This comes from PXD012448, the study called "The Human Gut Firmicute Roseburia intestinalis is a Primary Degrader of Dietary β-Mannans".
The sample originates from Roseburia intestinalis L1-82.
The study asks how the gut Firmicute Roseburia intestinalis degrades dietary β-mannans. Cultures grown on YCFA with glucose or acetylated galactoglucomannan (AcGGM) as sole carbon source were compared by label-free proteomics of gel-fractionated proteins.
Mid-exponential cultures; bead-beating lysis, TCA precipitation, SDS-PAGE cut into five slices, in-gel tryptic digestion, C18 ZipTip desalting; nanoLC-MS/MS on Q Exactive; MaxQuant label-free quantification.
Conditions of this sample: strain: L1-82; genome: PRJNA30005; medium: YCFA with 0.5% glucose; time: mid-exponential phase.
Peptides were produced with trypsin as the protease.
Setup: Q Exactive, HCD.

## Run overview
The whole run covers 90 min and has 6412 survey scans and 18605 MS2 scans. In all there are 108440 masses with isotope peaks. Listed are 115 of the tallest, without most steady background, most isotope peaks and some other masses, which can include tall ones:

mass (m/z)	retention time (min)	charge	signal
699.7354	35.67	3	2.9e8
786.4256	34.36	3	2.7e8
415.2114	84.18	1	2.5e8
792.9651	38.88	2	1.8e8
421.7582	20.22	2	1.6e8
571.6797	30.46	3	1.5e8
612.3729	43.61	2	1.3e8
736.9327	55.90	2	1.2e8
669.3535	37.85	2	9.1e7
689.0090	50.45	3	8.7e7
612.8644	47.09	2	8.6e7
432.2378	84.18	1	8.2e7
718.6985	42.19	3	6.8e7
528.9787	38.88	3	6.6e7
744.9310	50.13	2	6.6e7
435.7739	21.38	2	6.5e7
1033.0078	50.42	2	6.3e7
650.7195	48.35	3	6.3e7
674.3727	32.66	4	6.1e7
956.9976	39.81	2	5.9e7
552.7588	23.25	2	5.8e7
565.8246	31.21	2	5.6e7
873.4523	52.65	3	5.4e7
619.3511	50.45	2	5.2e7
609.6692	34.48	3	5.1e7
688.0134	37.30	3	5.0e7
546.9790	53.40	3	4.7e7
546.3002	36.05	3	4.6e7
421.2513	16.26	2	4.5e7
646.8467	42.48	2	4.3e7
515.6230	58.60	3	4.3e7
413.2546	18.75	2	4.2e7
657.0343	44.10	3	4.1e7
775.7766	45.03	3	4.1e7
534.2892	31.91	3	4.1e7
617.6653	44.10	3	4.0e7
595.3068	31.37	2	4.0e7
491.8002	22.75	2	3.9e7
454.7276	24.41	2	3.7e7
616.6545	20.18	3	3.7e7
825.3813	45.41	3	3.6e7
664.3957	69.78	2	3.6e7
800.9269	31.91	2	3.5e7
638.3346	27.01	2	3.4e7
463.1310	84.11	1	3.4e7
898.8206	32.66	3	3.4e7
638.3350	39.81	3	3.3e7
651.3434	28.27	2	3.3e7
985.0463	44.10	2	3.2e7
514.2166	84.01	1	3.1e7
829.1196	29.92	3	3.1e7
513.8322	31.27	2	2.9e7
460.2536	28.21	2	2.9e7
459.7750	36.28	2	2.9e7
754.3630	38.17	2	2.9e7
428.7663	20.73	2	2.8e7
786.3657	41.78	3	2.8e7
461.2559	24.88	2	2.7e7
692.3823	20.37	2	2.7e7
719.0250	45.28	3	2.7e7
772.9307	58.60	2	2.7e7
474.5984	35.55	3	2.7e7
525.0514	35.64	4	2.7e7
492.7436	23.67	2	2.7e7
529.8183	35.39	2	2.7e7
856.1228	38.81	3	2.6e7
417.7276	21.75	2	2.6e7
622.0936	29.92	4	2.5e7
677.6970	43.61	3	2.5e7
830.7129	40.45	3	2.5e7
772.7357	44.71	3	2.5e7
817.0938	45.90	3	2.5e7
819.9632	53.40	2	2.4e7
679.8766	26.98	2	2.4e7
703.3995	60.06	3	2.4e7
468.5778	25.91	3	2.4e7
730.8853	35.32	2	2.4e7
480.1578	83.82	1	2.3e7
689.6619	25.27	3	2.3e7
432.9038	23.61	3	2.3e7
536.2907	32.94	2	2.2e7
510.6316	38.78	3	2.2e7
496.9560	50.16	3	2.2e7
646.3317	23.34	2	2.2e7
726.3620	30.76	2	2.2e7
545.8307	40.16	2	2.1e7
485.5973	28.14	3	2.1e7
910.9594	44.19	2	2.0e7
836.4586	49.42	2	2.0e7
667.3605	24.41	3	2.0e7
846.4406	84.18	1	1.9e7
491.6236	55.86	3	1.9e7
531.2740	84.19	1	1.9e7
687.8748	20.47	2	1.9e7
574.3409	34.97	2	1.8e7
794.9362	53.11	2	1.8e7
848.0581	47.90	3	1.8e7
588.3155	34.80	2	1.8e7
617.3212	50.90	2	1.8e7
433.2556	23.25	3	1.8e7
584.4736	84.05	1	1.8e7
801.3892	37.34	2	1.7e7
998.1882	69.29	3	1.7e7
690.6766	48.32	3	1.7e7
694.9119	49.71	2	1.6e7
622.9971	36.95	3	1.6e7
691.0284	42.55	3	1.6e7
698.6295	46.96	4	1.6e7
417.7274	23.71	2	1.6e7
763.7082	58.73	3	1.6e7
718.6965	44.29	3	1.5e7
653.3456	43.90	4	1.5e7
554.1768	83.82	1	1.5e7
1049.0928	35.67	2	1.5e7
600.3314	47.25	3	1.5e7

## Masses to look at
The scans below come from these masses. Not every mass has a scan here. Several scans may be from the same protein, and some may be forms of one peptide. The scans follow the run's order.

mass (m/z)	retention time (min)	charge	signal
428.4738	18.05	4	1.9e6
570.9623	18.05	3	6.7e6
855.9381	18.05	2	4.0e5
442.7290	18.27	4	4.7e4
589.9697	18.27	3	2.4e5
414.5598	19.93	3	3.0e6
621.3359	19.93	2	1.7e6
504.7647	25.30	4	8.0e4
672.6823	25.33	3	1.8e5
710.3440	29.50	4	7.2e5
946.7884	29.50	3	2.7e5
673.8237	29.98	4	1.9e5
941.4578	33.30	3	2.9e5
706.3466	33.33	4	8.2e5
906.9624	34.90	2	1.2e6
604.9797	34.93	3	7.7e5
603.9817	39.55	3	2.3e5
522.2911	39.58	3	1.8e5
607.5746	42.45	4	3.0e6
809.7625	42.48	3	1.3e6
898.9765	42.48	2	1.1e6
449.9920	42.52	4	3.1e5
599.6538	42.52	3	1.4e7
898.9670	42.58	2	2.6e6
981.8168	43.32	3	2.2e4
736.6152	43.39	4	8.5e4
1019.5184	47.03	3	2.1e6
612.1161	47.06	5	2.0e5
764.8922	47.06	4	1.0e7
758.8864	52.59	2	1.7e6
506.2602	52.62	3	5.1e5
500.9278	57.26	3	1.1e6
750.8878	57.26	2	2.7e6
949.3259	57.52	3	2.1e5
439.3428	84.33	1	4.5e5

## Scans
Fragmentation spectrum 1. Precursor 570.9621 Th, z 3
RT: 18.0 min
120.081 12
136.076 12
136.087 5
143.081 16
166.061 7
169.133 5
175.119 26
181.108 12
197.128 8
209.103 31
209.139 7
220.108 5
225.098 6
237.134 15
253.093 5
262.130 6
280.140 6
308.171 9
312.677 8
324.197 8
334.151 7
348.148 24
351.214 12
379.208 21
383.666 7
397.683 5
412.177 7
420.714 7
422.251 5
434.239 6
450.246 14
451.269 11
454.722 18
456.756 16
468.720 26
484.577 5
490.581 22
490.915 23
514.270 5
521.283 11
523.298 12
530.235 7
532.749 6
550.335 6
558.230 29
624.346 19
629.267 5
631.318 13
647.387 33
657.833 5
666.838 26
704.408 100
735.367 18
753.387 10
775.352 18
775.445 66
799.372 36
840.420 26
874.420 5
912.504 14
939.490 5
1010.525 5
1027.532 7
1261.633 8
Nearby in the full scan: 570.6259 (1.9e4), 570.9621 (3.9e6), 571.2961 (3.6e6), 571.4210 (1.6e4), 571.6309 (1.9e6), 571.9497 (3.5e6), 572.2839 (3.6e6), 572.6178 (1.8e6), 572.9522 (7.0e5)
Peptide call: AAVHAAYDHAGPVYLR 0.99
Matched peaks: imm(Y) 136.08 | b2 143.08 | int. PV-CO 169.13 | y1 175.12 | int. HA-CO 181.11 | int. PV 197.13 | int. HA 209.10 | int. VH-CO 209.14 | int. DH-CO 225.10 | int. VH 237.13 | int. DH 253.09 | int. HAA 280.14 | int. AVH 308.17 | y5++ 324.20 | a4 351.21 | b4 379.21 | a5 422.25 | y3-NH3 434.24 | b5 450.25 | y3 451.27 | y8++ 456.76 | b9++ 468.72 | y13+++ 490.58 | y13+++ isotope 490.92 | y9++ 514.27 | b6 521.28 | b11++ 532.75 | y4 550.34 | y11++ 631.32 | y5 647.39 | y12-H2O++ 657.83 | y12++ 666.84 | y6 704.41 | y13++ 735.37 | y7 775.45 | b8 799.37 | y8 912.50 | y9 1027.53 | y11 1261.63
Probably mixed in: GAFGHSFAVSETGKYR/3 at m/z 571.95, with y4 523.30 | y5 624.35 | y6 753.39 | b8 775.35 | y7 840.42 | b9 874.42 | y8 939.49 | y9 1010.53

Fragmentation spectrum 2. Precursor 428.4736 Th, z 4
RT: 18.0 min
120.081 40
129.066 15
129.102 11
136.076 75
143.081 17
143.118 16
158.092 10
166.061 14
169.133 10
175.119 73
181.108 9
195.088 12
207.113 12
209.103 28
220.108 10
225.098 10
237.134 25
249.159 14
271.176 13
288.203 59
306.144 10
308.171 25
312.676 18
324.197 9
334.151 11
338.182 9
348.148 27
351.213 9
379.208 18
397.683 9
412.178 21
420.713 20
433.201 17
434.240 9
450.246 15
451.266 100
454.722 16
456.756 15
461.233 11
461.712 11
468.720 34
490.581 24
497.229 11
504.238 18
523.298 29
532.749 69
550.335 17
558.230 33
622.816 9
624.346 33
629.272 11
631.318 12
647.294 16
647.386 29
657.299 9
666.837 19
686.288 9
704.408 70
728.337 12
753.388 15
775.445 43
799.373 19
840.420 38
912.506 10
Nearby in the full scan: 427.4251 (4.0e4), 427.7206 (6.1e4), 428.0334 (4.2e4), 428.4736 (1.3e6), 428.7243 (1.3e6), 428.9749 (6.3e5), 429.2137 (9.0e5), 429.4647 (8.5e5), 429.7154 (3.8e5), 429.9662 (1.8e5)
The same neutral mass as scan 1, at another charge and at about the same time. Shared peaks include that scan's y5++, y6, y7, y8, y8++, y11++, y12++ and y13+++.
Peptide call: AAVHAAYDHAGPVYLR 0.99
Matched peaks: imm(Y) 136.08 | b2 143.08 | y1-NH3 158.09 | y1 175.12 | int. HA-CO 181.11 | int. HA 209.10 | int. VH 237.13 | y2-NH3 271.18 | y2 288.20 | int. AAY 306.14 | int. AVH 308.17 | y5++ 324.20 | a4 351.21 | b4 379.21 | y3-NH3 434.24 | b5 450.25 | y3 451.27 | y8++ 456.76 | b9++ 468.72 | y13+++ 490.58 | b10++ 504.24 | b11++ 532.75 | y4 550.34 | y11++ 631.32 | y5 647.39 | y12++ 666.84 | y6 704.41 | y7 775.45 | b8 799.37 | y8 912.51
Probably mixed in: GAFGHSFAVSETGKYR/4 at m/z 429.21, with b2 129.07 | y2 338.18 | y4 523.30 | y5 624.35 | y6 753.39 | y7 840.42

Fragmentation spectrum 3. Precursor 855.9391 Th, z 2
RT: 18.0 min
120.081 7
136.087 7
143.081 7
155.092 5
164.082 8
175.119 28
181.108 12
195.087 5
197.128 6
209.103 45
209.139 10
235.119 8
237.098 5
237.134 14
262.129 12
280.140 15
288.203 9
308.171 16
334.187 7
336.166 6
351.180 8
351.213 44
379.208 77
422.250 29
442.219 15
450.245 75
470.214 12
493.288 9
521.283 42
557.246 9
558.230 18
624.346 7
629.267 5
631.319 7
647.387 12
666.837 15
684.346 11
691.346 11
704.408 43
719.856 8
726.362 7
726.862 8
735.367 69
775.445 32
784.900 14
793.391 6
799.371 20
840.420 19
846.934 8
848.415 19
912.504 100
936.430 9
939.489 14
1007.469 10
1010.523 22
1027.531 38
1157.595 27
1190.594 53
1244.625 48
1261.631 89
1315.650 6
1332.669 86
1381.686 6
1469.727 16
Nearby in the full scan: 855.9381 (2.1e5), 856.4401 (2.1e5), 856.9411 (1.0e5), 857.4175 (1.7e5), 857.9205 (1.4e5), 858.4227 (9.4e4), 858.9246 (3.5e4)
The same neutral mass as scan 1, in a different charge state and at about the same time. Recurring here: that scan's y6, y7, y8, y9, y11, y11++, y12++ and y13++.
Peptide call: AAVHAAYDHAGPVYLR 0.99
Matched peaks: b2 143.08 | y1 175.12 | int. HA-CO 181.11 | int. PV 197.13 | int. HA 209.10 | int. VH-CO 209.14 | int. VH 237.13 | int. HAA 280.14 | y2 288.20 | int. AVH 308.17 | a4 351.21 | b4 379.21 | a5 422.25 | b5 450.25 | a6 493.29 | b6 521.28 | y11++ 631.32 | y5 647.39 | y12++ 666.84 | b7 684.35 | y6 704.41 | y13-H2O++ 726.36 | y13-H2O++ isotope 726.86 | y13++ 735.37 | y7 775.45 | y14++ 784.90 | b8 799.37 | p-H2O++ 846.93 | y8 912.50 | b9 936.43 | b10 1007.47 | y9 1027.53 | y10 1190.59 | y11 1261.63 | y12-NH3 1315.65 | y12 1332.67 | y13 1469.73

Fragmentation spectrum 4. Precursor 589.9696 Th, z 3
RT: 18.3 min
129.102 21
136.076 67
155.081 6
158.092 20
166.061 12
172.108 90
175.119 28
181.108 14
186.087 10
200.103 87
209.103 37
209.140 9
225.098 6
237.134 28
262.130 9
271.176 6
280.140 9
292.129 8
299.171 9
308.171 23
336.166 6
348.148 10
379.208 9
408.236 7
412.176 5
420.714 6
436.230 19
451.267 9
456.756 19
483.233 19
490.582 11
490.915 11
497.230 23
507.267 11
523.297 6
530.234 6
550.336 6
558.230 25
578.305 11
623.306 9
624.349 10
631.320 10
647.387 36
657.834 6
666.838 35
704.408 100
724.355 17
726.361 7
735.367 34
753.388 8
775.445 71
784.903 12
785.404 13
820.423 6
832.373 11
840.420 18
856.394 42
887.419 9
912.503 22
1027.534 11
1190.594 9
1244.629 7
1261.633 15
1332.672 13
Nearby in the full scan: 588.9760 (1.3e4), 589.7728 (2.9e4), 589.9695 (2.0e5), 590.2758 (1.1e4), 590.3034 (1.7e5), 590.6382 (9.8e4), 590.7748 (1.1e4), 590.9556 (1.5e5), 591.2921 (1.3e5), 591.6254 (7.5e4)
Compared with scan 2, this peptide measures about 57.02 Da heavier. Recurring here: scan 2's y5, y6, y7, y8, y8++, y11++, y12++ and y13+++. Moved by the same mass, divided by the ion's charge: scan 2's b2 to 200.10, b4 to 436.23, b5 to 507.27, b8 to 856.39, b9++ to 497.23.
Peptide call: (cam)-AAVHAAYDHAGPVYLR 0.90
Matched peaks: imm(Y) 136.08 | int. GP 155.08 | y1-NH3 158.09 | a2 172.11 | y1 175.12 | int. HA-CO 181.11 | b2 200.10 | int. HA 209.10 | int. VH-CO 209.14 | int. VH 237.13 | a3 271.18 | int. HAA 280.14 | b3 299.17 | int. AVH 308.17 | int. AVHA 379.21 | a4 408.24 | b4 436.23 | y3 451.27 | y8++ 456.76 | y13+++ 490.58 | y13+++ isotope 490.92 | b9++ 497.23 | b5 507.27 | y4 550.34 | b6 578.31 | y11++ 631.32 | y5 647.39 | y12-H2O++ 657.83 | y12++ 666.84 | y6 704.41 | y13-H2O++ 726.36 | y13++ 735.37 | y7 775.45 | y14++ 784.90 | y14++ isotope 785.40 | y15++ 820.42 | b8 856.39 | y8 912.50 | y9 1027.53 | y10 1190.59 | y11 1261.63 | y12 1332.67

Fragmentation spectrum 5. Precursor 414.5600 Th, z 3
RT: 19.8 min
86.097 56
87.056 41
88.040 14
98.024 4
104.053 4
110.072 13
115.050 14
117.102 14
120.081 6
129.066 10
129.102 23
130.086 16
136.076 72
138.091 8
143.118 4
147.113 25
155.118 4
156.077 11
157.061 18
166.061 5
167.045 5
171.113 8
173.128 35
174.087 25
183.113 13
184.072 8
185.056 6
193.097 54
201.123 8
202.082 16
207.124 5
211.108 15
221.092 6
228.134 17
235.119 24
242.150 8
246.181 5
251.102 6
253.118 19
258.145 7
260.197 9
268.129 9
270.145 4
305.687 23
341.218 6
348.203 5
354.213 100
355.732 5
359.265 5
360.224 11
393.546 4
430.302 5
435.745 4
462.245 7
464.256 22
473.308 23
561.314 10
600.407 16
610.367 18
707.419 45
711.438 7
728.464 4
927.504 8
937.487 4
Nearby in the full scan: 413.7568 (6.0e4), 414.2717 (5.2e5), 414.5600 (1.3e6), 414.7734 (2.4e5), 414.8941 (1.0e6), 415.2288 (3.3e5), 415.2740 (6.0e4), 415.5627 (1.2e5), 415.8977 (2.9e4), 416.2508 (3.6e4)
Peptide call: NSIGYPHLNVK 0.99
Matched peaks: imm(L/I) 86.10 | a1 87.06 | imm(H) 110.07 | y1-H2O 129.10 | y1-NH3 130.09 | imm(Y) 136.08 | int. IG-CO 143.12 | y1 147.11 | int. IG 171.11 | int. SI-CO 173.13 | a2 174.09 | int. SI-H2O 183.11 | b2-H2O 184.07 | b2-NH3 185.06 | int. GY-CO 193.10 | int. SI 201.12 | b2 202.08 | int. PH-CO 207.12 | int. GY 221.09 | int. LN 228.13 | int. PH 235.12 | y2 246.18 | int. SIG 258.15 | y5++ 305.69 | int. PHL 348.20 | y6++ 354.21 | y3 360.22 | y7++ 435.75 | int. PHLN 462.25 | y8++ 464.26 | y4 473.31 | int. PHLNV 561.31 | y5 610.37 | y6 707.42 | y8 927.50

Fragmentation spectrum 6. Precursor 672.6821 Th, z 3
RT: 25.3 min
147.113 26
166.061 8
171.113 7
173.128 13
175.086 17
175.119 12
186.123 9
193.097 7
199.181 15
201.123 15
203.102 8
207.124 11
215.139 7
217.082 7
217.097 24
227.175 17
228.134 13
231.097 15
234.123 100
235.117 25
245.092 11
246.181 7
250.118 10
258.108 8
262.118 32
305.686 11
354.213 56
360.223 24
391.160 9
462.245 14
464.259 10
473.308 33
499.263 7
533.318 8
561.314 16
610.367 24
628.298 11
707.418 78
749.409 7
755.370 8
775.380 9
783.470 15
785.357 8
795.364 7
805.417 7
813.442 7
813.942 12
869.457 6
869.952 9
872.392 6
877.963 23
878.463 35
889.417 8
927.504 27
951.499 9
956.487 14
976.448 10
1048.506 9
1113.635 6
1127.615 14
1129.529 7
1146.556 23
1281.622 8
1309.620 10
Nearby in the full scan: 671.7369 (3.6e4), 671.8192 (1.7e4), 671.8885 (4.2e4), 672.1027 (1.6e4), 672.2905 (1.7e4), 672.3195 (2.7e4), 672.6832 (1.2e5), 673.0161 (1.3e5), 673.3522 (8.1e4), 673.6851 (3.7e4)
Against scan 5, this peptide measures about 774.37 Da heavier. Shared peaks include that scan's y3, y4, y5, y5++, y6, y6++, y8 and y8++. Shifted by that mass: that scan's b2 to 976.45 (b8 here).
Peptide call: NFEQVRN(deam)SIGYPHLNVK 0.95
Matched peaks: y1 147.11 | int. IG 171.11 | int. SI-CO 173.13 | int. SI 201.12 | int. PH-CO 207.12 | int. QV 228.13 | a2 234.12 | int. PH 235.12 | b2-NH3 245.09 | y2 246.18 | int. EQ 258.11 | b2 262.12 | y5++ 305.69 | y6++ 354.21 | y3 360.22 | b3 391.16 | int. PHLN 462.25 | y8++ 464.26 | y4 473.31 | int. QVRN(deam) 499.26 | int. PHLNV 561.31 | y5 610.37 | y6 707.42 | y13++ 749.41 | y14++ 813.44 | y14++ isotope 813.94 | y15-NH3++ 869.46 | y15-NH3++ isotope 869.95 | b7-NH3 872.39 | y15++ 877.96 | y15++ isotope 878.46 | b7 889.42 | y8 927.50 | y16++ 951.50 | b8 976.45 | y10 1127.62 | b10-NH3 1129.53 | b10 1146.56 | a11 1281.62 | b11 1309.62

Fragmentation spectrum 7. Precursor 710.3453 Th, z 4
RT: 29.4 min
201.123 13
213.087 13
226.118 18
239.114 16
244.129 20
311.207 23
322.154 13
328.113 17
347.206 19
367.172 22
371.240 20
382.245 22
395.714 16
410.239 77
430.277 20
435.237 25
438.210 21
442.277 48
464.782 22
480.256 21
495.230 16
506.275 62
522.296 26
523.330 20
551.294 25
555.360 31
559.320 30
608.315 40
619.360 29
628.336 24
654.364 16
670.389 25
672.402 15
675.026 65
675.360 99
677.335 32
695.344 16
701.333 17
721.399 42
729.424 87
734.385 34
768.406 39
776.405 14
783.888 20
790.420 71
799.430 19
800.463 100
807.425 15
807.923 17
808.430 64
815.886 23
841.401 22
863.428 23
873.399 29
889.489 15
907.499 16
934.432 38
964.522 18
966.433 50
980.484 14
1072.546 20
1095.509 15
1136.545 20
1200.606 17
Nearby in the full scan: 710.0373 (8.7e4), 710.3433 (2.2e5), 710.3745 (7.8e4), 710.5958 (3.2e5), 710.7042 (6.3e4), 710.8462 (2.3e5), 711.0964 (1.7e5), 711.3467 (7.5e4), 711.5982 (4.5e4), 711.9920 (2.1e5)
Peptide call: IGATHAGISVGEDGATHQC(cam)LEDIALM(ox)R 0.99
Matched peaks: int. SVG-H2O 226.12 | int. SVG 244.13 | y2 322.15 | int. THQ 367.17 | y3-CH4SO 371.24 | b9-H2O++ 395.71 | y3 435.24 | int. ATHQ 438.21 | y4-CH4SO 442.28 | b5 480.26 | y4 506.28 | b6 551.29 | y5-CH4SO 555.36 | b7 608.32 | y5 619.36 | y6-CH4SO 670.39 | y11++ 701.33 | b8 721.40 | y6 734.39 | y14-CH4SO++ 783.89 | b9-H2O 790.42 | y7-CH4SO 799.43 | b9 808.43 | y14++ 815.89 | y15-CH4SO++ 841.40 | y7 863.43 | y15++ 873.40 | b10-H2O 889.49 | b10 907.50 | y17-CH4SO++ 934.43 | b11 964.52 | y17++ 966.43 | y9-CH4SO 1072.55 | y9 1136.55 | y10-CH4SO 1200.61

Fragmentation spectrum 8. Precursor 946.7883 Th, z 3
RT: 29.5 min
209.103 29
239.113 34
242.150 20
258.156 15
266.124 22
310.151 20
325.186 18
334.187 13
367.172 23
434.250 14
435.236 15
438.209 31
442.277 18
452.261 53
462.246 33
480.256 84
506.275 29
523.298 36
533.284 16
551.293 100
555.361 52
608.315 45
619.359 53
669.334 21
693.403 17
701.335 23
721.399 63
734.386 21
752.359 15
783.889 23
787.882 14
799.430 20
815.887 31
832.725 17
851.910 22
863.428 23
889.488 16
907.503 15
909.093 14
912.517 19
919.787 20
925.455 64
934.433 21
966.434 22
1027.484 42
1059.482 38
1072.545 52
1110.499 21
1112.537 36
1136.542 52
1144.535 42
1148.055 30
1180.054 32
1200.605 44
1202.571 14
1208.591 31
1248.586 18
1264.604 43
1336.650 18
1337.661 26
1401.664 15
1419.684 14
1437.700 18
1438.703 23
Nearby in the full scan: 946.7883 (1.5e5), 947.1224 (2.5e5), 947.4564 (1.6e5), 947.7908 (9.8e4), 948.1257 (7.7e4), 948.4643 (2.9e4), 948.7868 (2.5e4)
Same neutral mass as scan 7, in a different charge state and at about the same time. The peaks in common include scan 7's y4, y5, y6, y7, y9, y11++, y14++ and y17++.
Peptide call: IGATHAGISVGEDGATHQC(cam)LEDIALM(ox)R 0.99
Matched peaks: int. HA 209.10 | int. TH 239.11 | b3 242.15 | y2-CH4SO 258.16 | int. HQ 266.12 | int. ATH 310.15 | b4-H2O 325.19 | int. THQ 367.17 | y3 435.24 | int. ATHQ 438.21 | y4-CH4SO 442.28 | a5 452.26 | b5-H2O 462.25 | b5 480.26 | y4 506.28 | a6 523.30 | b6-H2O 533.28 | b6 551.29 | y5-CH4SO 555.36 | b7 608.32 | y5 619.36 | y11-CH4SO++ 669.33 | a8 693.40 | y11++ 701.34 | b8 721.40 | y6 734.39 | y14-CH4SO++ 783.89 | b17++ 787.88 | y7-CH4SO 799.43 | y14++ 815.89 | b18++ 851.91 | y7 863.43 | b10-H2O 889.49 | b10 907.50 | y26+++ 909.09 | y8-CH4SO 912.52 | p-CH4SO+++ 925.46 | y17-CH4SO++ 934.43 | y17++ 966.43 | y19-CH4SO++ 1027.48 | y19++ 1059.48 | y9-CH4SO 1072.55 | b22++ 1110.50 | y21-CH4SO++ 1112.54 | y9 1136.54 | y21++ 1144.54 | y22-CH4SO++ 1148.06 | y22++ 1180.05 | y10-CH4SO 1200.61 | b24++ 1202.57 | b13 1208.59 | y23++ 1248.59 | y10 1264.60 | b15 1336.65 | y11-CH4SO 1337.66 | y11 1401.66 | b16-H2O 1419.68 | b16 1437.70 | y12-CH4SO 1438.70

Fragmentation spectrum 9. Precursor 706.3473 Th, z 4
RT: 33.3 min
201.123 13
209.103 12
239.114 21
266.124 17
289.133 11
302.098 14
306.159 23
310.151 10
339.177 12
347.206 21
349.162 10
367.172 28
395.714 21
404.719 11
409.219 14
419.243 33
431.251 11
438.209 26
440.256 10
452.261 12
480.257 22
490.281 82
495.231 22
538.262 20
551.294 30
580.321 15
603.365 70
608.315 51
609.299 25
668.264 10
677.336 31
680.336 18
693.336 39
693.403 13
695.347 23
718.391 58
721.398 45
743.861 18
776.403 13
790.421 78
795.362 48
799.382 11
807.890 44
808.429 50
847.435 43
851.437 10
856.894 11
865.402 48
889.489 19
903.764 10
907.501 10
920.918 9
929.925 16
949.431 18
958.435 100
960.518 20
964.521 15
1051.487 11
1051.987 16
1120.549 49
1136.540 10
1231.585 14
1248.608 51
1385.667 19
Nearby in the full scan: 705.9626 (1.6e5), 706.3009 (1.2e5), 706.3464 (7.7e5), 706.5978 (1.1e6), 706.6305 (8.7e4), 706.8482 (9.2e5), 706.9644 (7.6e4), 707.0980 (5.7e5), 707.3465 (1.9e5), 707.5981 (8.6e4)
Against scan 8, the neutral mass is about 15.98 Da lighter. Shared peaks include that scan's b5, b6, b7, b8 and b10. Shifted by that mass: that scan's y3 to 419.24, y4 to 490.28, y5 to 603.37, y6 to 718.39, y7 to 847.44.
Peptide call: IGATHAGISVGEDGATHQC(cam)LEDIALMR 0.99
Matched peaks: int. IS 201.12 | int. HA 209.10 | int. TH 239.11 | int. HQ 266.12 | y2-NH3 289.13 | int. GED 302.10 | y2 306.16 | int. ATH 310.15 | int. THQ-H2O 349.16 | int. THQ 367.17 | b9-H2O++ 395.71 | b9++ 404.72 | y3 419.24 | int. ATHQ 438.21 | a5 452.26 | b5 480.26 | y4 490.28 | b6 551.29 | a7 580.32 | y5 603.37 | b7 608.32 | y11++ 693.34 | a8 693.40 | y6 718.39 | b8 721.40 | y12++ 743.86 | b9-H2O 790.42 | y14-NH3++ 799.38 | y14++ 807.89 | b9 808.43 | y7 847.44 | y15-NH3++ 856.89 | y15++ 865.40 | b10-H2O 889.49 | y26+++ 903.76 | b10 907.50 | y16-H2O++ 920.92 | y16++ 929.93 | y17-H2O++ 949.43 | y17++ 958.44 | y8 960.52 | b11 964.52 | y19++ 1051.49 | y19++ isotope 1051.99 | y9 1120.55 | y21++ 1136.54 | y10-NH3 1231.59 | y10 1248.61 | y11 1385.67

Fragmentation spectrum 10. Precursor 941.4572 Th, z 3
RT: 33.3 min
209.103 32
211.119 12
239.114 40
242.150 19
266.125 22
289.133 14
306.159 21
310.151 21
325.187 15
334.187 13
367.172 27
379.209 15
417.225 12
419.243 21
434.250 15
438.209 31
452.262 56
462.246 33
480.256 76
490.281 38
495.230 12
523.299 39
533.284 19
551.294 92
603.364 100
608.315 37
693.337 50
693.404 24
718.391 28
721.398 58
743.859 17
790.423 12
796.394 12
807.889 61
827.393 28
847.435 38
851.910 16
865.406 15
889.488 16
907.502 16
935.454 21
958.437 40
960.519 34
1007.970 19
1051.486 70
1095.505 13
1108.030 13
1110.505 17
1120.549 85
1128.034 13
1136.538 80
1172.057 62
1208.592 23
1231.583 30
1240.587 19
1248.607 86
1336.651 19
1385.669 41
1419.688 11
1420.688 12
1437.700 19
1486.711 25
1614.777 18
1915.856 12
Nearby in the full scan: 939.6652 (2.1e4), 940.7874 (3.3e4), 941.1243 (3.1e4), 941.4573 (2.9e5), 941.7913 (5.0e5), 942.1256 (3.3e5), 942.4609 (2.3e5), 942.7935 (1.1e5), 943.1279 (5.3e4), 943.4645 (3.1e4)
The same neutral mass as scan 9, at another charge and at about the same time. Shared peaks include scan 9's y11, y11++, y12++, y14++, y15++, y17++, y19++ and y21++.
Peptide call: IGATHAGISVGEDGATHQC(cam)LEDIALMR 0.99
Matched peaks: int. HA 209.10 | int. TH-CO 211.12 | int. TH 239.11 | b3 242.15 | int. HQ 266.13 | y2-NH3 289.13 | y2 306.16 | int. ATH 310.15 | b4-H2O 325.19 | int. THQ 367.17 | int. HAGI 379.21 | y3 419.24 | int. ATHQ 438.21 | a5 452.26 | b5-H2O 462.25 | b5 480.26 | y4 490.28 | a6 523.30 | b6-H2O 533.28 | b6 551.29 | y5 603.36 | b7 608.32 | y11++ 693.34 | a8 693.40 | y6 718.39 | b8 721.40 | y12++ 743.86 | b9-H2O 790.42 | y14++ 807.89 | y7 847.44 | b18++ 851.91 | y15++ 865.41 | b10-H2O 889.49 | b10 907.50 | p-H2O+++ 935.45 | y17++ 958.44 | y8 960.52 | y18++ 1007.97 | y19++ 1051.49 | y20++ 1108.03 | b22++ 1110.51 | y9 1120.55 | y21-NH3++ 1128.03 | y21++ 1136.54 | y22++ 1172.06 | b13 1208.59 | y10-NH3 1231.58 | y23++ 1240.59 | y10 1248.61 | b15 1336.65 | y11 1385.67 | b16-H2O 1419.69 | b16-H2O isotope 1420.69 | b16 1437.70 | y12 1486.71 | y14 1614.78 | y17 1915.86

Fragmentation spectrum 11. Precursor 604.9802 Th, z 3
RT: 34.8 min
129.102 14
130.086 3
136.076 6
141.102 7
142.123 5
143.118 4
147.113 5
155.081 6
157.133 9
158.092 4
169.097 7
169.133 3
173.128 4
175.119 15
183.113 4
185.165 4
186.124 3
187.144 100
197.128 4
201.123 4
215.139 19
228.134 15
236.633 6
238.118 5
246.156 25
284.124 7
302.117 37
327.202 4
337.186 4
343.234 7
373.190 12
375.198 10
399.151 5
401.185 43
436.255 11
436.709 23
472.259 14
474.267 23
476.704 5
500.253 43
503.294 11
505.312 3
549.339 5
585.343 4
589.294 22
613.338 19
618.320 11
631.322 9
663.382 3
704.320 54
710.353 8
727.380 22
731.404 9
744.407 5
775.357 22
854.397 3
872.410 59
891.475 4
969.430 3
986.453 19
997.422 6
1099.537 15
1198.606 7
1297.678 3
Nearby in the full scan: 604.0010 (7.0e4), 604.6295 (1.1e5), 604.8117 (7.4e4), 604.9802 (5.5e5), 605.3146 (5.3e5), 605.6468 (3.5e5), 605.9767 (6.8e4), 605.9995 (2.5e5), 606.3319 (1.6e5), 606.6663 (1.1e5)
Peptide call: TIPGM(ox)VVINPADDVEAR 0.98
Matched peaks: int. PA-CO 141.10 | int. PG 155.08 | y1-NH3 158.09 | int. PA 169.10 | y1 175.12 | a2 187.14 | b2-H2O 197.13 | b2 215.14 | int. IN 228.13 | y2 246.16 | int. PAD 284.12 | int. PGM(ox) 302.12 | int. VIN 327.20 | y3 375.20 | int. PADD 399.15 | int. PGM(ox)V 401.19 | y8++ 436.71 | y4 474.27 | int. PGM(ox)VV 500.25 | y5 589.29 | int. PGM(ox)VVI 613.34 | y6 704.32 | y7 775.36 | y8-H2O 854.40 | y8 872.41 | y9-NH3 969.43 | y9 986.45 | y10 1099.54 | y11 1198.61 | y12 1297.68

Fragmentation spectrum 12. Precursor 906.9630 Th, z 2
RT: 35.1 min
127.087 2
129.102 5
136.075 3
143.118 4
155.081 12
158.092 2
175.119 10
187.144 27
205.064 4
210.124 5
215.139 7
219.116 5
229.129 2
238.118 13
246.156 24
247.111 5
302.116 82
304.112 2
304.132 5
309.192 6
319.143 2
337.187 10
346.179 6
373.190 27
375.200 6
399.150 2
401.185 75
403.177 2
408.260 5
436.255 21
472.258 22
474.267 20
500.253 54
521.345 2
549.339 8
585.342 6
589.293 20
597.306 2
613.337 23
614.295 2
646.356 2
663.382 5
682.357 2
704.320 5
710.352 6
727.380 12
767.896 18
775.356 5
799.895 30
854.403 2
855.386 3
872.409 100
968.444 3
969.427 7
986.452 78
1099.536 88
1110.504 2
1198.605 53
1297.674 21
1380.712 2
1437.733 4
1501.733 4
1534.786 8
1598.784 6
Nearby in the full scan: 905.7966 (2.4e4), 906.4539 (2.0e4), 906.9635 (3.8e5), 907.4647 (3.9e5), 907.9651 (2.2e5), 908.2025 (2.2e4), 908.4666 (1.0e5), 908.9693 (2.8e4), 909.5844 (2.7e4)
The same neutral mass as scan 11, in a different charge state and at about the same time. The peaks in common include scan 11's y5, y6, y7, y8, y9, y10, y11 and y12.
Peptide call: TIPGM(ox)VVINPADDVEAR 0.99
Matched peaks: int. PG-CO 127.09 | int. PG 155.08 | y1-NH3 158.09 | y1 175.12 | a2 187.14 | int. GM(ox) 205.06 | b2 215.14 | int. M(ox)V-CO 219.12 | y2-NH3 229.13 | y2 246.16 | int. M(ox)V 247.11 | int. PGM(ox) 302.12 | int. GM(ox)V 304.13 | int. M(ox)VV 346.18 | y3 375.20 | int. PADD 399.15 | int. PGM(ox)V 401.19 | y4 474.27 | int. PGM(ox)VV 500.25 | y5 589.29 | b6-H2O 597.31 | int. PGM(ox)VVI 613.34 | y6 704.32 | y15-CH4SO++ 767.90 | y7 775.36 | y15++ 799.90 | y8-H2O 854.40 | y8-NH3 855.39 | y8 872.41 | y9-H2O 968.44 | y9-NH3 969.43 | y9 986.45 | y10 1099.54 | y11 1198.61 | y12 1297.67 | y13-CH4SO 1380.71 | y14-CH4SO 1437.73 | y14 1501.73 | y15-CH4SO 1534.79 | y15 1598.78

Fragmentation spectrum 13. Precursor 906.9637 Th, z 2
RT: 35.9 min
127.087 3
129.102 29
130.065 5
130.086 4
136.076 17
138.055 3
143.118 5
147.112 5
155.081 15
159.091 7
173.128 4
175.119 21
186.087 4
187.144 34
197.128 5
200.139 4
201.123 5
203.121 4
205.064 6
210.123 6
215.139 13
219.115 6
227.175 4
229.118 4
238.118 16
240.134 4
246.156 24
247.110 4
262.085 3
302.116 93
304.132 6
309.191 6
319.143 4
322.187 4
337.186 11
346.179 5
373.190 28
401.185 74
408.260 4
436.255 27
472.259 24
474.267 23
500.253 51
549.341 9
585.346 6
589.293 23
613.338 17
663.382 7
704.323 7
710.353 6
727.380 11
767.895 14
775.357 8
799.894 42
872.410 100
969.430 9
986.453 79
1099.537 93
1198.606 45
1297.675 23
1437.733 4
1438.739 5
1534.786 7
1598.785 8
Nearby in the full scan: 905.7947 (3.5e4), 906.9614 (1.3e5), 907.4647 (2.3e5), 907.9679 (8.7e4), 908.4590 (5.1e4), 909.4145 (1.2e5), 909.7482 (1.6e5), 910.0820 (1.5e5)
Same precursor as scan 12. The peaks in common include scan 12's y7, y8, y9, y10, y11, y12, y15 and y15++.
Peptide call: TIPGM(ox)VVINPADDVEAR 0.98
Matched peaks: int. PG-CO 127.09 | int. PG 155.08 | y1 175.12 | a2 187.14 | b2-H2O 197.13 | int. VE-CO 201.12 | int. GM(ox) 205.06 | b2 215.14 | int. M(ox)V-CO 219.12 | int. VE 229.12 | y2 246.16 | int. M(ox)V 247.11 | int. PGM(ox) 302.12 | int. GM(ox)V 304.13 | int. M(ox)VV 346.18 | int. PGM(ox)V 401.19 | y4 474.27 | int. PGM(ox)VV 500.25 | y5 589.29 | int. PGM(ox)VVI 613.34 | y6 704.32 | y15-CH4SO++ 767.90 | y7 775.36 | y15++ 799.89 | y8 872.41 | y9-NH3 969.43 | y9 986.45 | y10 1099.54 | y11 1198.61 | y12 1297.68 | y14-CH4SO 1437.73 | y14-CH4SO isotope 1438.74 | y15-CH4SO 1534.79 | y15 1598.79

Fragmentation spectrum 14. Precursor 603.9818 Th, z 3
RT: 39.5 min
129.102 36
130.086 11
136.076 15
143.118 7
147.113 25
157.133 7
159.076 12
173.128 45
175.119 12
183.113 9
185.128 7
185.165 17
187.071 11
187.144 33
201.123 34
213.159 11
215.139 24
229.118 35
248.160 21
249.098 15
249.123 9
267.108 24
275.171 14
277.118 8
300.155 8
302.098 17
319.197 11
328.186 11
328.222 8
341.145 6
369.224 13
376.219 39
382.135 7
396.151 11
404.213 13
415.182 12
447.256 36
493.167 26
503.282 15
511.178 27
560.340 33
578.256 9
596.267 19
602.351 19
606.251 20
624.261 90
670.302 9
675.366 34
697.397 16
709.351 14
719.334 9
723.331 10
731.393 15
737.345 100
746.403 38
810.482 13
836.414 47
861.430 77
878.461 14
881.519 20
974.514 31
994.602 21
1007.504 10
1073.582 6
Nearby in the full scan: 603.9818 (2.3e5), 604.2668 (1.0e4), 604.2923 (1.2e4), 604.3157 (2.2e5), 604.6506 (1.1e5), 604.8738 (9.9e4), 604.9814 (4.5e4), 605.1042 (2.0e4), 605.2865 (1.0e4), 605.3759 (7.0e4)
Peptide call: EHEDLIVLDADLAGATK 0.99
Matched peaks: y1-H2O 129.10 | y1-NH3 130.09 | y1 147.11 | int. LA-CO 157.13 | int. DA-CO 159.08 | int. LA 185.13 | int. IV-CO 185.17 | int. DA 187.07 | int. DL-CO 201.12 | int. IV 213.16 | int. DL 229.12 | y2 248.16 | b2-H2O 249.10 | b2 267.11 | int. LDA 300.16 | int. DAD 302.10 | y3 319.20 | int. VLD 328.19 | y4 376.22 | int. HED 382.14 | b3 396.15 | int. LDAD 415.18 | y5 447.26 | b4-H2O 493.17 | b4 511.18 | y6 560.34 | a5 596.27 | b5-H2O 606.25 | b5 624.26 | y7 675.37 | a6 709.35 | b6-H2O 719.33 | b6 737.35 | y8 746.40 | b7 836.41 | y9 861.43 | y10 974.51 | y11 1073.58
Probably mixed in: TLIAITNLPPR/2 at m/z 604.87, with y1 175.12 | b2 215.14 | b3 328.22 | y3 369.22 | y6 697.40 | y7 810.48 | y8 881.52 | y9 994.60

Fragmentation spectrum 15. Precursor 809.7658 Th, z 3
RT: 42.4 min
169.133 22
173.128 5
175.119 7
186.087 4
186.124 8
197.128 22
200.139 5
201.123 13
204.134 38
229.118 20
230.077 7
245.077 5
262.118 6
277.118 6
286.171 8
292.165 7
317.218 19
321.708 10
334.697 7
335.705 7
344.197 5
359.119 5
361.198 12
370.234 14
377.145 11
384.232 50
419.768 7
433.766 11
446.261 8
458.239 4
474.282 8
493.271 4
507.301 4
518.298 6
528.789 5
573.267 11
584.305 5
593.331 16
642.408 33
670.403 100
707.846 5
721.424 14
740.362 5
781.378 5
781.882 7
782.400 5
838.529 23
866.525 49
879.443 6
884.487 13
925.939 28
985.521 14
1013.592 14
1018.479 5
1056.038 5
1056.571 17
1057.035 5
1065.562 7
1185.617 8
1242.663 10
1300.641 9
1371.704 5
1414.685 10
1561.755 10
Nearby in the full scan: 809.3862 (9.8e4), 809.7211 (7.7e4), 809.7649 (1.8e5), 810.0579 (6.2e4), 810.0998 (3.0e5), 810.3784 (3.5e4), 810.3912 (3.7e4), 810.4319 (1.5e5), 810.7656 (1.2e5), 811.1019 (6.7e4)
Peptide call: FGRLPVPVFNDEATYKFEIGK 0.99
Matched peaks: int. PV-CO 169.13 | y2-H2O 186.12 | int. PV 197.13 | y2 204.13 | int. ND 230.08 | int. DE 245.08 | int. FN 262.12 | int. FE 277.12 | b5++ 286.17 | int. YK 292.17 | y3 317.22 | b6++ 335.71 | int. PVF 344.20 | int. NDE 359.12 | b3 361.20 | int. FND 377.15 | b7++ 384.23 | b8++ 433.77 | y4 446.26 | int. PVFN 458.24 | b4 474.28 | y8++ 493.27 | b9++ 507.30 | int. KFEI 518.30 | y9++ 528.79 | int. PVFND 573.27 | y10-H2O++ 584.31 | y5 593.33 | a6 642.41 | b6 670.40 | y12++ 707.85 | y6 721.42 | y13++ 781.38 | y13++ isotope 781.88 | a8 838.53 | b8 866.53 | y15++ 879.44 | y7 884.49 | b9 1013.59 | b18++ 1056.04 | y9 1056.57 | y10 1185.62 | b11 1242.66 | y11 1300.64 | b12 1371.70 | y12 1414.69 | y13 1561.76

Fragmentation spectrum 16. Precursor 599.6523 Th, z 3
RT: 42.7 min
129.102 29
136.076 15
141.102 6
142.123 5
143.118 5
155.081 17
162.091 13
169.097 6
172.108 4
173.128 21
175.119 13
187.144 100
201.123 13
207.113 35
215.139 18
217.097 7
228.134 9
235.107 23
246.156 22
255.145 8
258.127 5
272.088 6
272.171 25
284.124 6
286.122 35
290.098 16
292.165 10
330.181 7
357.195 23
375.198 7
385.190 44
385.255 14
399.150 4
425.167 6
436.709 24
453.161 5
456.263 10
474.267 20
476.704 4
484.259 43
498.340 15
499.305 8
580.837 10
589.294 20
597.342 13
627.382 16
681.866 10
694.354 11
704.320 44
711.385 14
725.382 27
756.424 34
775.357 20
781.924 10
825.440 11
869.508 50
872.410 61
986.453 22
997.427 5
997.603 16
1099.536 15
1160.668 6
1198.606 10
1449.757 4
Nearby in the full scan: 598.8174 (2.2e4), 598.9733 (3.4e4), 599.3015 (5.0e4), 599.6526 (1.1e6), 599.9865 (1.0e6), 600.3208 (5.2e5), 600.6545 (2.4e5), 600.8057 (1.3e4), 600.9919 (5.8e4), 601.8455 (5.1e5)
Relative to scan 12, this peptide measures about 15.98 Da lighter. The peaks in common include that scan's y4, y5, y6, y7, y8, y9, y10 and y11.
Peptide call: TIPGMVVINPADDVEAR 0.90
Matched peaks: y1 175.12 | a2 187.14 | b2 215.14 | y2 246.16 | int. PAD 284.12 | int. PGM 286.12 | int. MVV 330.18 | y3 375.20 | int. PGMV 385.19 | int. PADD 399.15 | y8++ 436.71 | y4 474.27 | int. PGMVV 484.26 | y5 589.29 | int. PGMVVI 597.34 | y6 704.32 | y7 775.36 | y8 872.41 | y9 986.45 | y10 1099.54 | y11 1198.61

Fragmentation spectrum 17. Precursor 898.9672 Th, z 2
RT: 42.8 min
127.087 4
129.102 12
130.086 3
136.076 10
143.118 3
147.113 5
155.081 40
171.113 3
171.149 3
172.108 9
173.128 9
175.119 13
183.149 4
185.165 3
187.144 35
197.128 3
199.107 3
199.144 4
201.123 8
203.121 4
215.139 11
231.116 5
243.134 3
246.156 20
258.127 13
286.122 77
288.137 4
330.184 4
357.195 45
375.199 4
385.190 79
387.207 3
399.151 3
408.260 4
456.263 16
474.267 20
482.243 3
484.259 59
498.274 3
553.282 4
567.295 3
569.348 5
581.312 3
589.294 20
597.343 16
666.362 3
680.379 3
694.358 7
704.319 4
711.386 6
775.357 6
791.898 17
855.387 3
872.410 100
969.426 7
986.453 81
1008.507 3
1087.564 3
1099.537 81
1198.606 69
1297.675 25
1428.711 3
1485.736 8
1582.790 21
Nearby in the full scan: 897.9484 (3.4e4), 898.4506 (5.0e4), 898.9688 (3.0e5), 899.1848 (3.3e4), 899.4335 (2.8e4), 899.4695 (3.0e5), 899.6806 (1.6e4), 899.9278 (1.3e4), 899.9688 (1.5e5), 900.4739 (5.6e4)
The same neutral mass as scan 16, in a different charge state and at about the same time. Shared peaks include that scan's y4, y5, y6, y7, y8, y9, y10 and y11.
Peptide call: TIPGMVVINPADDVEAR 0.99
Matched peaks: int. PG-CO 127.09 | int. PG 155.08 | int. VV-CO 171.15 | y1 175.12 | a2 187.14 | b2-H2O 197.13 | int. VV 199.14 | int. MV-CO 203.12 | b2 215.14 | int. MV 231.12 | y2 246.16 | int. PGM 286.12 | int. GMV 288.14 | int. MVV 330.18 | y3 375.20 | int. PGMV 385.19 | int. GMVV 387.21 | int. PADD 399.15 | y4 474.27 | b5-H2O 482.24 | int. PGMVV 484.26 | b6-H2O 581.31 | y5 589.29 | int. PGMVVI 597.34 | b7-H2O 680.38 | y6 704.32 | y7 775.36 | y15++ 791.90 | y8-NH3 855.39 | y8 872.41 | y9-NH3 969.43 | y9 986.45 | y10 1099.54 | y11 1198.61 | y12 1297.68 | y13 1428.71 | y14 1485.74 | y15 1582.79

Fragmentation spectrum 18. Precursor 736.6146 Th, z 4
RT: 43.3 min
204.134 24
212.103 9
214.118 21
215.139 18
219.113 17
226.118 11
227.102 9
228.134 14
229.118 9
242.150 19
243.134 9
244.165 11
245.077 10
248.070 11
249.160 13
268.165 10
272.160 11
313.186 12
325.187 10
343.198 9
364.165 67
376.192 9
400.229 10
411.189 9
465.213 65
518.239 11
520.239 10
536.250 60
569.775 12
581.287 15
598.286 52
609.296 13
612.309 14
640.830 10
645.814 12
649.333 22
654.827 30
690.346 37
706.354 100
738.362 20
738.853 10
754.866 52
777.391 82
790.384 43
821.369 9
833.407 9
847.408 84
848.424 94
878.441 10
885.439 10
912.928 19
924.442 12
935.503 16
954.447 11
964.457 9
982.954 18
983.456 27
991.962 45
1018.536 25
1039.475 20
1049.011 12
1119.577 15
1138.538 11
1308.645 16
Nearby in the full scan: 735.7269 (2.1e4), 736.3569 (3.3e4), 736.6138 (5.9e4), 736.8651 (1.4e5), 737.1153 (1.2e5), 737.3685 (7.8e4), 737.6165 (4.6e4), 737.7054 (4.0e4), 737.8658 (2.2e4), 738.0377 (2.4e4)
Peptide call: AFPERHWDVGIAEANMTGIAAGLATC(cam)GK 0.99
Matched peaks: y2 204.13 | b2 219.11 | int. PE 227.10 | int. GIA 242.15 | int. TGI 272.16 | int. GIAA 313.19 | int. TGIA 343.20 | y3 364.17 | y4 465.21 | y5-H2O 518.24 | b8++ 520.24 | y5 536.25 | b9++ 569.78 | b10++ 598.29 | y6 649.33 | b11++ 654.83 | b12++ 690.35 | y7 706.35 | b6 738.36 | b13++ 754.87 | y8 777.39 | b14++ 790.38 | int. PERHWD 821.37 | b15++ 847.41 | y9 848.42 | b16++ 912.93 | b7 924.44 | b17-H2O++ 954.45 | b18-H2O++ 982.95 | b18-NH3++ 983.46 | b18++ 991.96 | y11 1018.54 | b8 1039.48 | y12 1119.58 | b9 1138.54 | b11 1308.65

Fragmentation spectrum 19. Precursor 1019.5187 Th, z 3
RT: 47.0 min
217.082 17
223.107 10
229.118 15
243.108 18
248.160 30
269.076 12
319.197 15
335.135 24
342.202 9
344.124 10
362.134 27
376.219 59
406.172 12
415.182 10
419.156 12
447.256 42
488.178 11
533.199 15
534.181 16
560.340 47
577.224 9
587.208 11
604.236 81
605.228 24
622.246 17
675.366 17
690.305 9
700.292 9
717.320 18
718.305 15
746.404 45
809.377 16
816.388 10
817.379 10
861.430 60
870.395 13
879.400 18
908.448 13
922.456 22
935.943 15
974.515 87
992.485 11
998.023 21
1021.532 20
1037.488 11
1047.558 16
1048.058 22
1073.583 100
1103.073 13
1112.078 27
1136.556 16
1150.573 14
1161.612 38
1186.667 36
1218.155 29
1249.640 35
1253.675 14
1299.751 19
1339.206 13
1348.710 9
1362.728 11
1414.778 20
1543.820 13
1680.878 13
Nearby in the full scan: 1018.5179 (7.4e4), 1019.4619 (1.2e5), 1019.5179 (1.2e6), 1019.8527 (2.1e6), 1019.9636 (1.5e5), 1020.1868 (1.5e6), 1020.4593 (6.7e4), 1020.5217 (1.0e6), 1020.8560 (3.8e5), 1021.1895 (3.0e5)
Against scan 14, this peptide measures about 1246.61 Da heavier. The peaks in common include scan 14's y4, y5, y6, y7, y8, y9, y10 and y11.
Peptide call: ESYGNALVEVGKEHEDLIVLDADLAGATK 0.99
Matched peaks: b2 217.08 | int. VE 229.12 | int. GNA 243.11 | y2 248.16 | y3 319.20 | int. YGN 335.14 | int. LVE 342.20 | b3-H2O 362.13 | y4 376.22 | int. YGNA 406.17 | int. LDAD 415.18 | b4-H2O 419.16 | y5 447.26 | b5-H2O 533.20 | b5-NH3 534.18 | y6 560.34 | b6-H2O 604.24 | b6 622.25 | y7 675.37 | b7-H2O 717.32 | b7-NH3 718.31 | y8 746.40 | b8-H2O 816.39 | b8-NH3 817.38 | y9 861.43 | b16-H2O++ 870.40 | b16++ 879.40 | b17++ 935.94 | y10 974.52 | b18++ 992.49 | y19++ 998.02 | y20++ 1047.56 | y20++ isotope 1048.06 | y11 1073.58 | y21-H2O++ 1103.07 | y21++ 1112.08 | y22++ 1161.61 | y12 1186.67 | y23++ 1218.16 | y24++ 1253.68 | y13 1299.75 | y26++ 1339.21 | y14 1414.78 | y15 1543.82 | y16 1680.88

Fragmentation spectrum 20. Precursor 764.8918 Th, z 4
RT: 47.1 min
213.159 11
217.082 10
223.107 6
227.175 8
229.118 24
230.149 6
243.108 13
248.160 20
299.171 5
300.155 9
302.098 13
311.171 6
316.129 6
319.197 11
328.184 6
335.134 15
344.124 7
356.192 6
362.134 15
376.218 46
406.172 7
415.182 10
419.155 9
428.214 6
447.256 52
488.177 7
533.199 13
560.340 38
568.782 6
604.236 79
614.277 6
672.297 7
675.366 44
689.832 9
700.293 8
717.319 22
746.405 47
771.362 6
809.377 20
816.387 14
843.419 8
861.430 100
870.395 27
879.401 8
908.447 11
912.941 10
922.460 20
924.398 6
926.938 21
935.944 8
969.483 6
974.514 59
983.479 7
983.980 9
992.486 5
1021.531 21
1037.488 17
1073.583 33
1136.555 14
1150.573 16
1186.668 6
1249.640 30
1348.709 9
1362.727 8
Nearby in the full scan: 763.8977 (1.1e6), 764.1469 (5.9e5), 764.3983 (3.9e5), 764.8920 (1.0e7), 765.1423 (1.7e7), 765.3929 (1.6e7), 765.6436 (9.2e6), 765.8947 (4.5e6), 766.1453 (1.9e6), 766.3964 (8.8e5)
The same neutral mass as scan 19, at another charge and at about the same time. Shared peaks include scan 19's y5, y6, y7, y8, y9, y10, y11 and y12.
Peptide call: ESYGNALVEVGKEHEDLIVLDADLAGATK 0.90
Matched peaks: int. LV 213.16 | b2 217.08 | int. LI 227.18 | int. VE 229.12 | y2-H2O 230.15 | int. GNA 243.11 | y2 248.16 | int. NAL 299.17 | int. LDA 300.16 | int. DAD 302.10 | y3 319.20 | int. VEV 328.18 | int. YGN 335.13 | int. GNAL 356.19 | b3-H2O 362.13 | y4 376.22 | int. YGNA 406.17 | int. LDAD 415.18 | b4-H2O 419.16 | y5 447.26 | b5-H2O 533.20 | y6 560.34 | b6-H2O 604.24 | y7 675.37 | b7-H2O 717.32 | y8 746.41 | b8-H2O 816.39 | y9-H2O 843.42 | y9 861.43 | b16-H2O++ 870.40 | b16++ 879.40 | b17-H2O++ 926.94 | b17++ 935.94 | y10 974.51 | b18-H2O++ 983.48 | b18-NH3++ 983.98 | b18++ 992.49 | y11 1073.58 | y12 1186.67

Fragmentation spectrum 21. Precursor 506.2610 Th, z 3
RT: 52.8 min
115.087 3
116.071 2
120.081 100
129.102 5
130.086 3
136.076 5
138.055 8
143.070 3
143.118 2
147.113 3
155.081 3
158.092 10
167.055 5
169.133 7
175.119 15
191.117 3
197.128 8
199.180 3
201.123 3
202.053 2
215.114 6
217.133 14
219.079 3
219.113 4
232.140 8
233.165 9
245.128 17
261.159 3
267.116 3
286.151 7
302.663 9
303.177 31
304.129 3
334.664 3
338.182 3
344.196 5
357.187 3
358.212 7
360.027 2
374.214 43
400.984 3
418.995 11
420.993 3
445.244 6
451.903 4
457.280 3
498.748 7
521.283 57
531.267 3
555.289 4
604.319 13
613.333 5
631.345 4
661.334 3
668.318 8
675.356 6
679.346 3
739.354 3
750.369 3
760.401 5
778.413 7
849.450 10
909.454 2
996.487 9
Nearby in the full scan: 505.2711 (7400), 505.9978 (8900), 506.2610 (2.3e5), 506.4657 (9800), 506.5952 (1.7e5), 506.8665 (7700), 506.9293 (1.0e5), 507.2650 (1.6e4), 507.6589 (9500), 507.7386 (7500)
Peptide call: VPFISSFAM(ox)FAAGR 0.90; else VPFVSTFAM(ox)FAAGR 0.05
Matched peaks (best match): imm(F) 120.08 | y1-NH3 158.09 | a2 169.13 | y1 175.12 | int. FA-CO 191.12 | b2 197.13 | int. IS 201.12 | y2-NH3 215.11 | int. PF-CO 217.13 | int. AM(ox) 219.08 | int. FA 219.11 | y2 232.14 | int. FI-CO 233.17 | int. PF 245.13 | int. FI 261.16 | y3-NH3 286.15 | y6-CH4SO++ 302.66 | y3 303.18 | y6++ 334.66 | b3 344.20 | y4-NH3 357.19 | int. PFI 358.21 | y4 374.21 | int. PFIS 445.24 | b4 457.28 | y5 521.28 | y6-CH4SO 604.32 | b6-H2O 613.33 | b6 631.35 | y6 668.32 | y7-CH4SO 675.36 | int. PFISSF 679.35 | y7 739.35 | b7-H2O 760.40 | b7 778.41 | b8 849.45 | y9-CH4SO 909.45 | b9 996.49

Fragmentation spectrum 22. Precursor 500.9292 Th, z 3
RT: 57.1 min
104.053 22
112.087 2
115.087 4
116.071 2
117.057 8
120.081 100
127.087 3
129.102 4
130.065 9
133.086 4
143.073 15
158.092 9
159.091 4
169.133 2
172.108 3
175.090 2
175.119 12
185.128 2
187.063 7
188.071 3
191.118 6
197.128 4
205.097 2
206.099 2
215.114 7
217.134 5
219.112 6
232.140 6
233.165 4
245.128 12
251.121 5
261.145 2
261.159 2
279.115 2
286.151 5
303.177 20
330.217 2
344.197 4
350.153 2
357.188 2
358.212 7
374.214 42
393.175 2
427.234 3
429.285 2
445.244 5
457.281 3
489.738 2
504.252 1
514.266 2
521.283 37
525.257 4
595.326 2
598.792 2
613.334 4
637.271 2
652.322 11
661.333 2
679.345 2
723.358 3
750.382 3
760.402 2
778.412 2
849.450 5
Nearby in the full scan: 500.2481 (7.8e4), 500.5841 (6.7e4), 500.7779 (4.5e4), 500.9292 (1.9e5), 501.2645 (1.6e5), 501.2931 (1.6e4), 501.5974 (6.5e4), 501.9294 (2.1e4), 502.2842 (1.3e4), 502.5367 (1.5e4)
Relative to scan 21, the neutral mass is about 16.00 Da lighter. Shared peaks include scan 21's b4, b7, b8, y1, y2, y3, y4 and y5. Shifted by that mass: scan 21's y6 to 652.32, y7 to 723.36.
Peptide call: VPFISSFAMFAAGR 0.95
Matched peaks: imm(M) 104.05 | imm(R-NH3) 112.09 | imm(F) 120.08 | y1-NH3 158.09 | a2 169.13 | y1 175.12 | int. FA-CO 191.12 | b2 197.13 | y2-NH3 215.11 | int. PF-CO 217.13 | int. FA 219.11 | y2 232.14 | int. FI-CO 233.17 | int. PF 245.13 | int. MF-CO 251.12 | y5++ 261.15 | int. FI 261.16 | int. MF 279.12 | y3-NH3 286.15 | y3 303.18 | b3 344.20 | int. FAM 350.15 | y4-NH3 357.19 | int. PFI 358.21 | y4 374.21 | int. SSFA 393.18 | a4 429.29 | int. PFIS 445.24 | b4 457.28 | y5-NH3 504.25 | y5 521.28 | b6-H2O 613.33 | y6 652.32 | int. PFISSF 679.35 | y7 723.36 | b7-H2O 760.40 | b7 778.41 | b8 849.45

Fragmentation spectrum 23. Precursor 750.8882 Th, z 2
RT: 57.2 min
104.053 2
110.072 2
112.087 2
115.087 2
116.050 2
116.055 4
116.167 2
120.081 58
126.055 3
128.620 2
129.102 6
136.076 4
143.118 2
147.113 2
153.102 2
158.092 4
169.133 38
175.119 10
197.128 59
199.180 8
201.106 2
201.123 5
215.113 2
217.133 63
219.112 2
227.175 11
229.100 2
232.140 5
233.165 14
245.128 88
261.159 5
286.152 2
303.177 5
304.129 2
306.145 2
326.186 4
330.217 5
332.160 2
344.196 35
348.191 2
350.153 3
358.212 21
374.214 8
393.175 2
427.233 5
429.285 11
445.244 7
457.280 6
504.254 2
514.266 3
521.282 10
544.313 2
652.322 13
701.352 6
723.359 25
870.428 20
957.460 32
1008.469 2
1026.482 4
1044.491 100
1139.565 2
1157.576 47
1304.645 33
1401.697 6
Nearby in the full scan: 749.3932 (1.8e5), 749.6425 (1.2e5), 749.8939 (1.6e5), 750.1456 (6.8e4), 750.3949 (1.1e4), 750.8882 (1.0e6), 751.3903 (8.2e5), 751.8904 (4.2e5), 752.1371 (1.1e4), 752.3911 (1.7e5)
Same neutral mass as scan 22, in a different charge state and at about the same time. The peaks in common include that scan's b4, y1, y2, y3, y4, y5, y6 and y7.
Peptide call: VPFISSFAMFAAGR 0.99
Matched peaks: imm(M) 104.05 | imm(R-NH3) 112.09 | imm(F) 120.08 | y1-NH3 158.09 | a2 169.13 | y1 175.12 | b2 197.13 | int. IS 201.12 | y2-NH3 215.11 | int. PF-CO 217.13 | int. FA 219.11 | y2 232.14 | int. FI-CO 233.17 | int. PF 245.13 | int. FI 261.16 | y3-NH3 286.15 | y3 303.18 | int. SFA 306.15 | b3-H2O 326.19 | b3 344.20 | int. FIS 348.19 | int. FAM 350.15 | int. PFI 358.21 | y4 374.21 | int. SSFA 393.18 | a4 429.29 | int. PFIS 445.24 | b4 457.28 | y5-NH3 504.25 | y5 521.28 | b5 544.31 | y6 652.32 | y13++ 701.35 | y7 723.36 | y8 870.43 | y9 957.46 | y10-H2O 1026.48 | y10 1044.49 | y11-H2O 1139.57 | y11 1157.58 | y12 1304.65 | y13 1401.70

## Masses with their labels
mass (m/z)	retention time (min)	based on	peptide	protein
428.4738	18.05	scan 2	AAVHAAYDHAGPVYLR	1-deoxy-D-xylulose-5-phosphate synthase (C7GFA2)
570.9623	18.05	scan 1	AAVHAAYDHAGPVYLR	1-deoxy-D-xylulose-5-phosphate synthase (C7GFA2)
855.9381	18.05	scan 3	AAVHAAYDHAGPVYLR	1-deoxy-D-xylulose-5-phosphate synthase (C7GFA2)
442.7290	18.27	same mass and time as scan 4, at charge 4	(cam)-AAVHAAYDHAGPVYLR	1-deoxy-D-xylulose-5-phosphate synthase (C7GFA2)
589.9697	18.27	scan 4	(cam)-AAVHAAYDHAGPVYLR	1-deoxy-D-xylulose-5-phosphate synthase (C7GFA2)
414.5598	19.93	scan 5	NSIGYPHLNVK	1-deoxy-D-xylulose-5-phosphate synthase (C7GFA2)
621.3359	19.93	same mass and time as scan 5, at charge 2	NSIGYPHLNVK	1-deoxy-D-xylulose-5-phosphate synthase (C7GFA2)
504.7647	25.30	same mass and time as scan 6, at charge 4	NFEQVRN(deam)SIGYPHLNVK	1-deoxy-D-xylulose-5-phosphate synthase (C7GFA2)
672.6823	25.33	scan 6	NFEQVRN(deam)SIGYPHLNVK	1-deoxy-D-xylulose-5-phosphate synthase (C7GFA2)
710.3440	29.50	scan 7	IGATHAGISVGEDGATHQC(cam)LEDIALM(ox)R	1-deoxy-D-xylulose-5-phosphate synthase (C7GFA2)
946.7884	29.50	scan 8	IGATHAGISVGEDGATHQC(cam)LEDIALM(ox)R	1-deoxy-D-xylulose-5-phosphate synthase (C7GFA2)
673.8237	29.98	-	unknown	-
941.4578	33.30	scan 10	IGATHAGISVGEDGATHQC(cam)LEDIALMR	1-deoxy-D-xylulose-5-phosphate synthase (C7GFA2)
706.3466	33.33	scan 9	IGATHAGISVGEDGATHQC(cam)LEDIALMR	1-deoxy-D-xylulose-5-phosphate synthase (C7GFA2)
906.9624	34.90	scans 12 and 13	TIPGM(ox)VVINPADDVEAR	1-deoxy-D-xylulose-5-phosphate synthase (C7GFA2)
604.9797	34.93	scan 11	TIPGM(ox)VVINPADDVEAR	1-deoxy-D-xylulose-5-phosphate synthase (C7GFA2)
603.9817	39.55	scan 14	EHEDLIVLDADLAGATK	1-deoxy-D-xylulose-5-phosphate synthase (C7GFA2)
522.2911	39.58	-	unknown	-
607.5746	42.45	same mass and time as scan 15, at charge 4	FGRLPVPVFNDEATYKFEIGK	1-deoxy-D-xylulose-5-phosphate synthase (C7GFA2)
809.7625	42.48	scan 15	FGRLPVPVFNDEATYKFEIGK	1-deoxy-D-xylulose-5-phosphate synthase (C7GFA2)
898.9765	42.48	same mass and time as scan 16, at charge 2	TIPGMVVINPADDVEAR	1-deoxy-D-xylulose-5-phosphate synthase (C7GFA2)
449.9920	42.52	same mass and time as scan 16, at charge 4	TIPGMVVINPADDVEAR	1-deoxy-D-xylulose-5-phosphate synthase (C7GFA2)
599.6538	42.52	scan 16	TIPGMVVINPADDVEAR	1-deoxy-D-xylulose-5-phosphate synthase (C7GFA2)
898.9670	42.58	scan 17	TIPGMVVINPADDVEAR	1-deoxy-D-xylulose-5-phosphate synthase (C7GFA2)
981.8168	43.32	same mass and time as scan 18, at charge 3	AFPERHWDVGIAEANMTGIAAGLATC(cam)GK	1-deoxy-D-xylulose-5-phosphate synthase (C7GFA2)
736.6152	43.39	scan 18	AFPERHWDVGIAEANMTGIAAGLATC(cam)GK	1-deoxy-D-xylulose-5-phosphate synthase (C7GFA2)
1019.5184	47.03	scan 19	ESYGNALVEVGKEHEDLIVLDADLAGATK	1-deoxy-D-xylulose-5-phosphate synthase (C7GFA2)
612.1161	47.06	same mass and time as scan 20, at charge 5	ESYGNALVEVGKEHEDLIVLDADLAGATK	1-deoxy-D-xylulose-5-phosphate synthase (C7GFA2)
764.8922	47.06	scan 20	ESYGNALVEVGKEHEDLIVLDADLAGATK	1-deoxy-D-xylulose-5-phosphate synthase (C7GFA2)
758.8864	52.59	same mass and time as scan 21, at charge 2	VPFISSFAM(ox)FAAGR	1-deoxy-D-xylulose-5-phosphate synthase (C7GFA2)
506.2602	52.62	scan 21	VPFISSFAM(ox)FAAGR	1-deoxy-D-xylulose-5-phosphate synthase (C7GFA2)
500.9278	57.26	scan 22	VPFISSFAMFAAGR	1-deoxy-D-xylulose-5-phosphate synthase (C7GFA2)
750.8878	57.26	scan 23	VPFISSFAMFAAGR	1-deoxy-D-xylulose-5-phosphate synthase (C7GFA2)
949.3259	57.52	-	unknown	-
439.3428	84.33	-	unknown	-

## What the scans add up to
- Scans 1, 2, 3, 4, 5, 6, 7, 8, 9, 10, 11, 12, 13, 14, 15, 16, 17, 18, 19, 20, 21, 22 and 23: 10 peptides of 1-deoxy-D-xylulose-5-phosphate synthase (dxs_1, C7GFA2). These scans cover residues 11-39 and 46-185 of its 313 residues.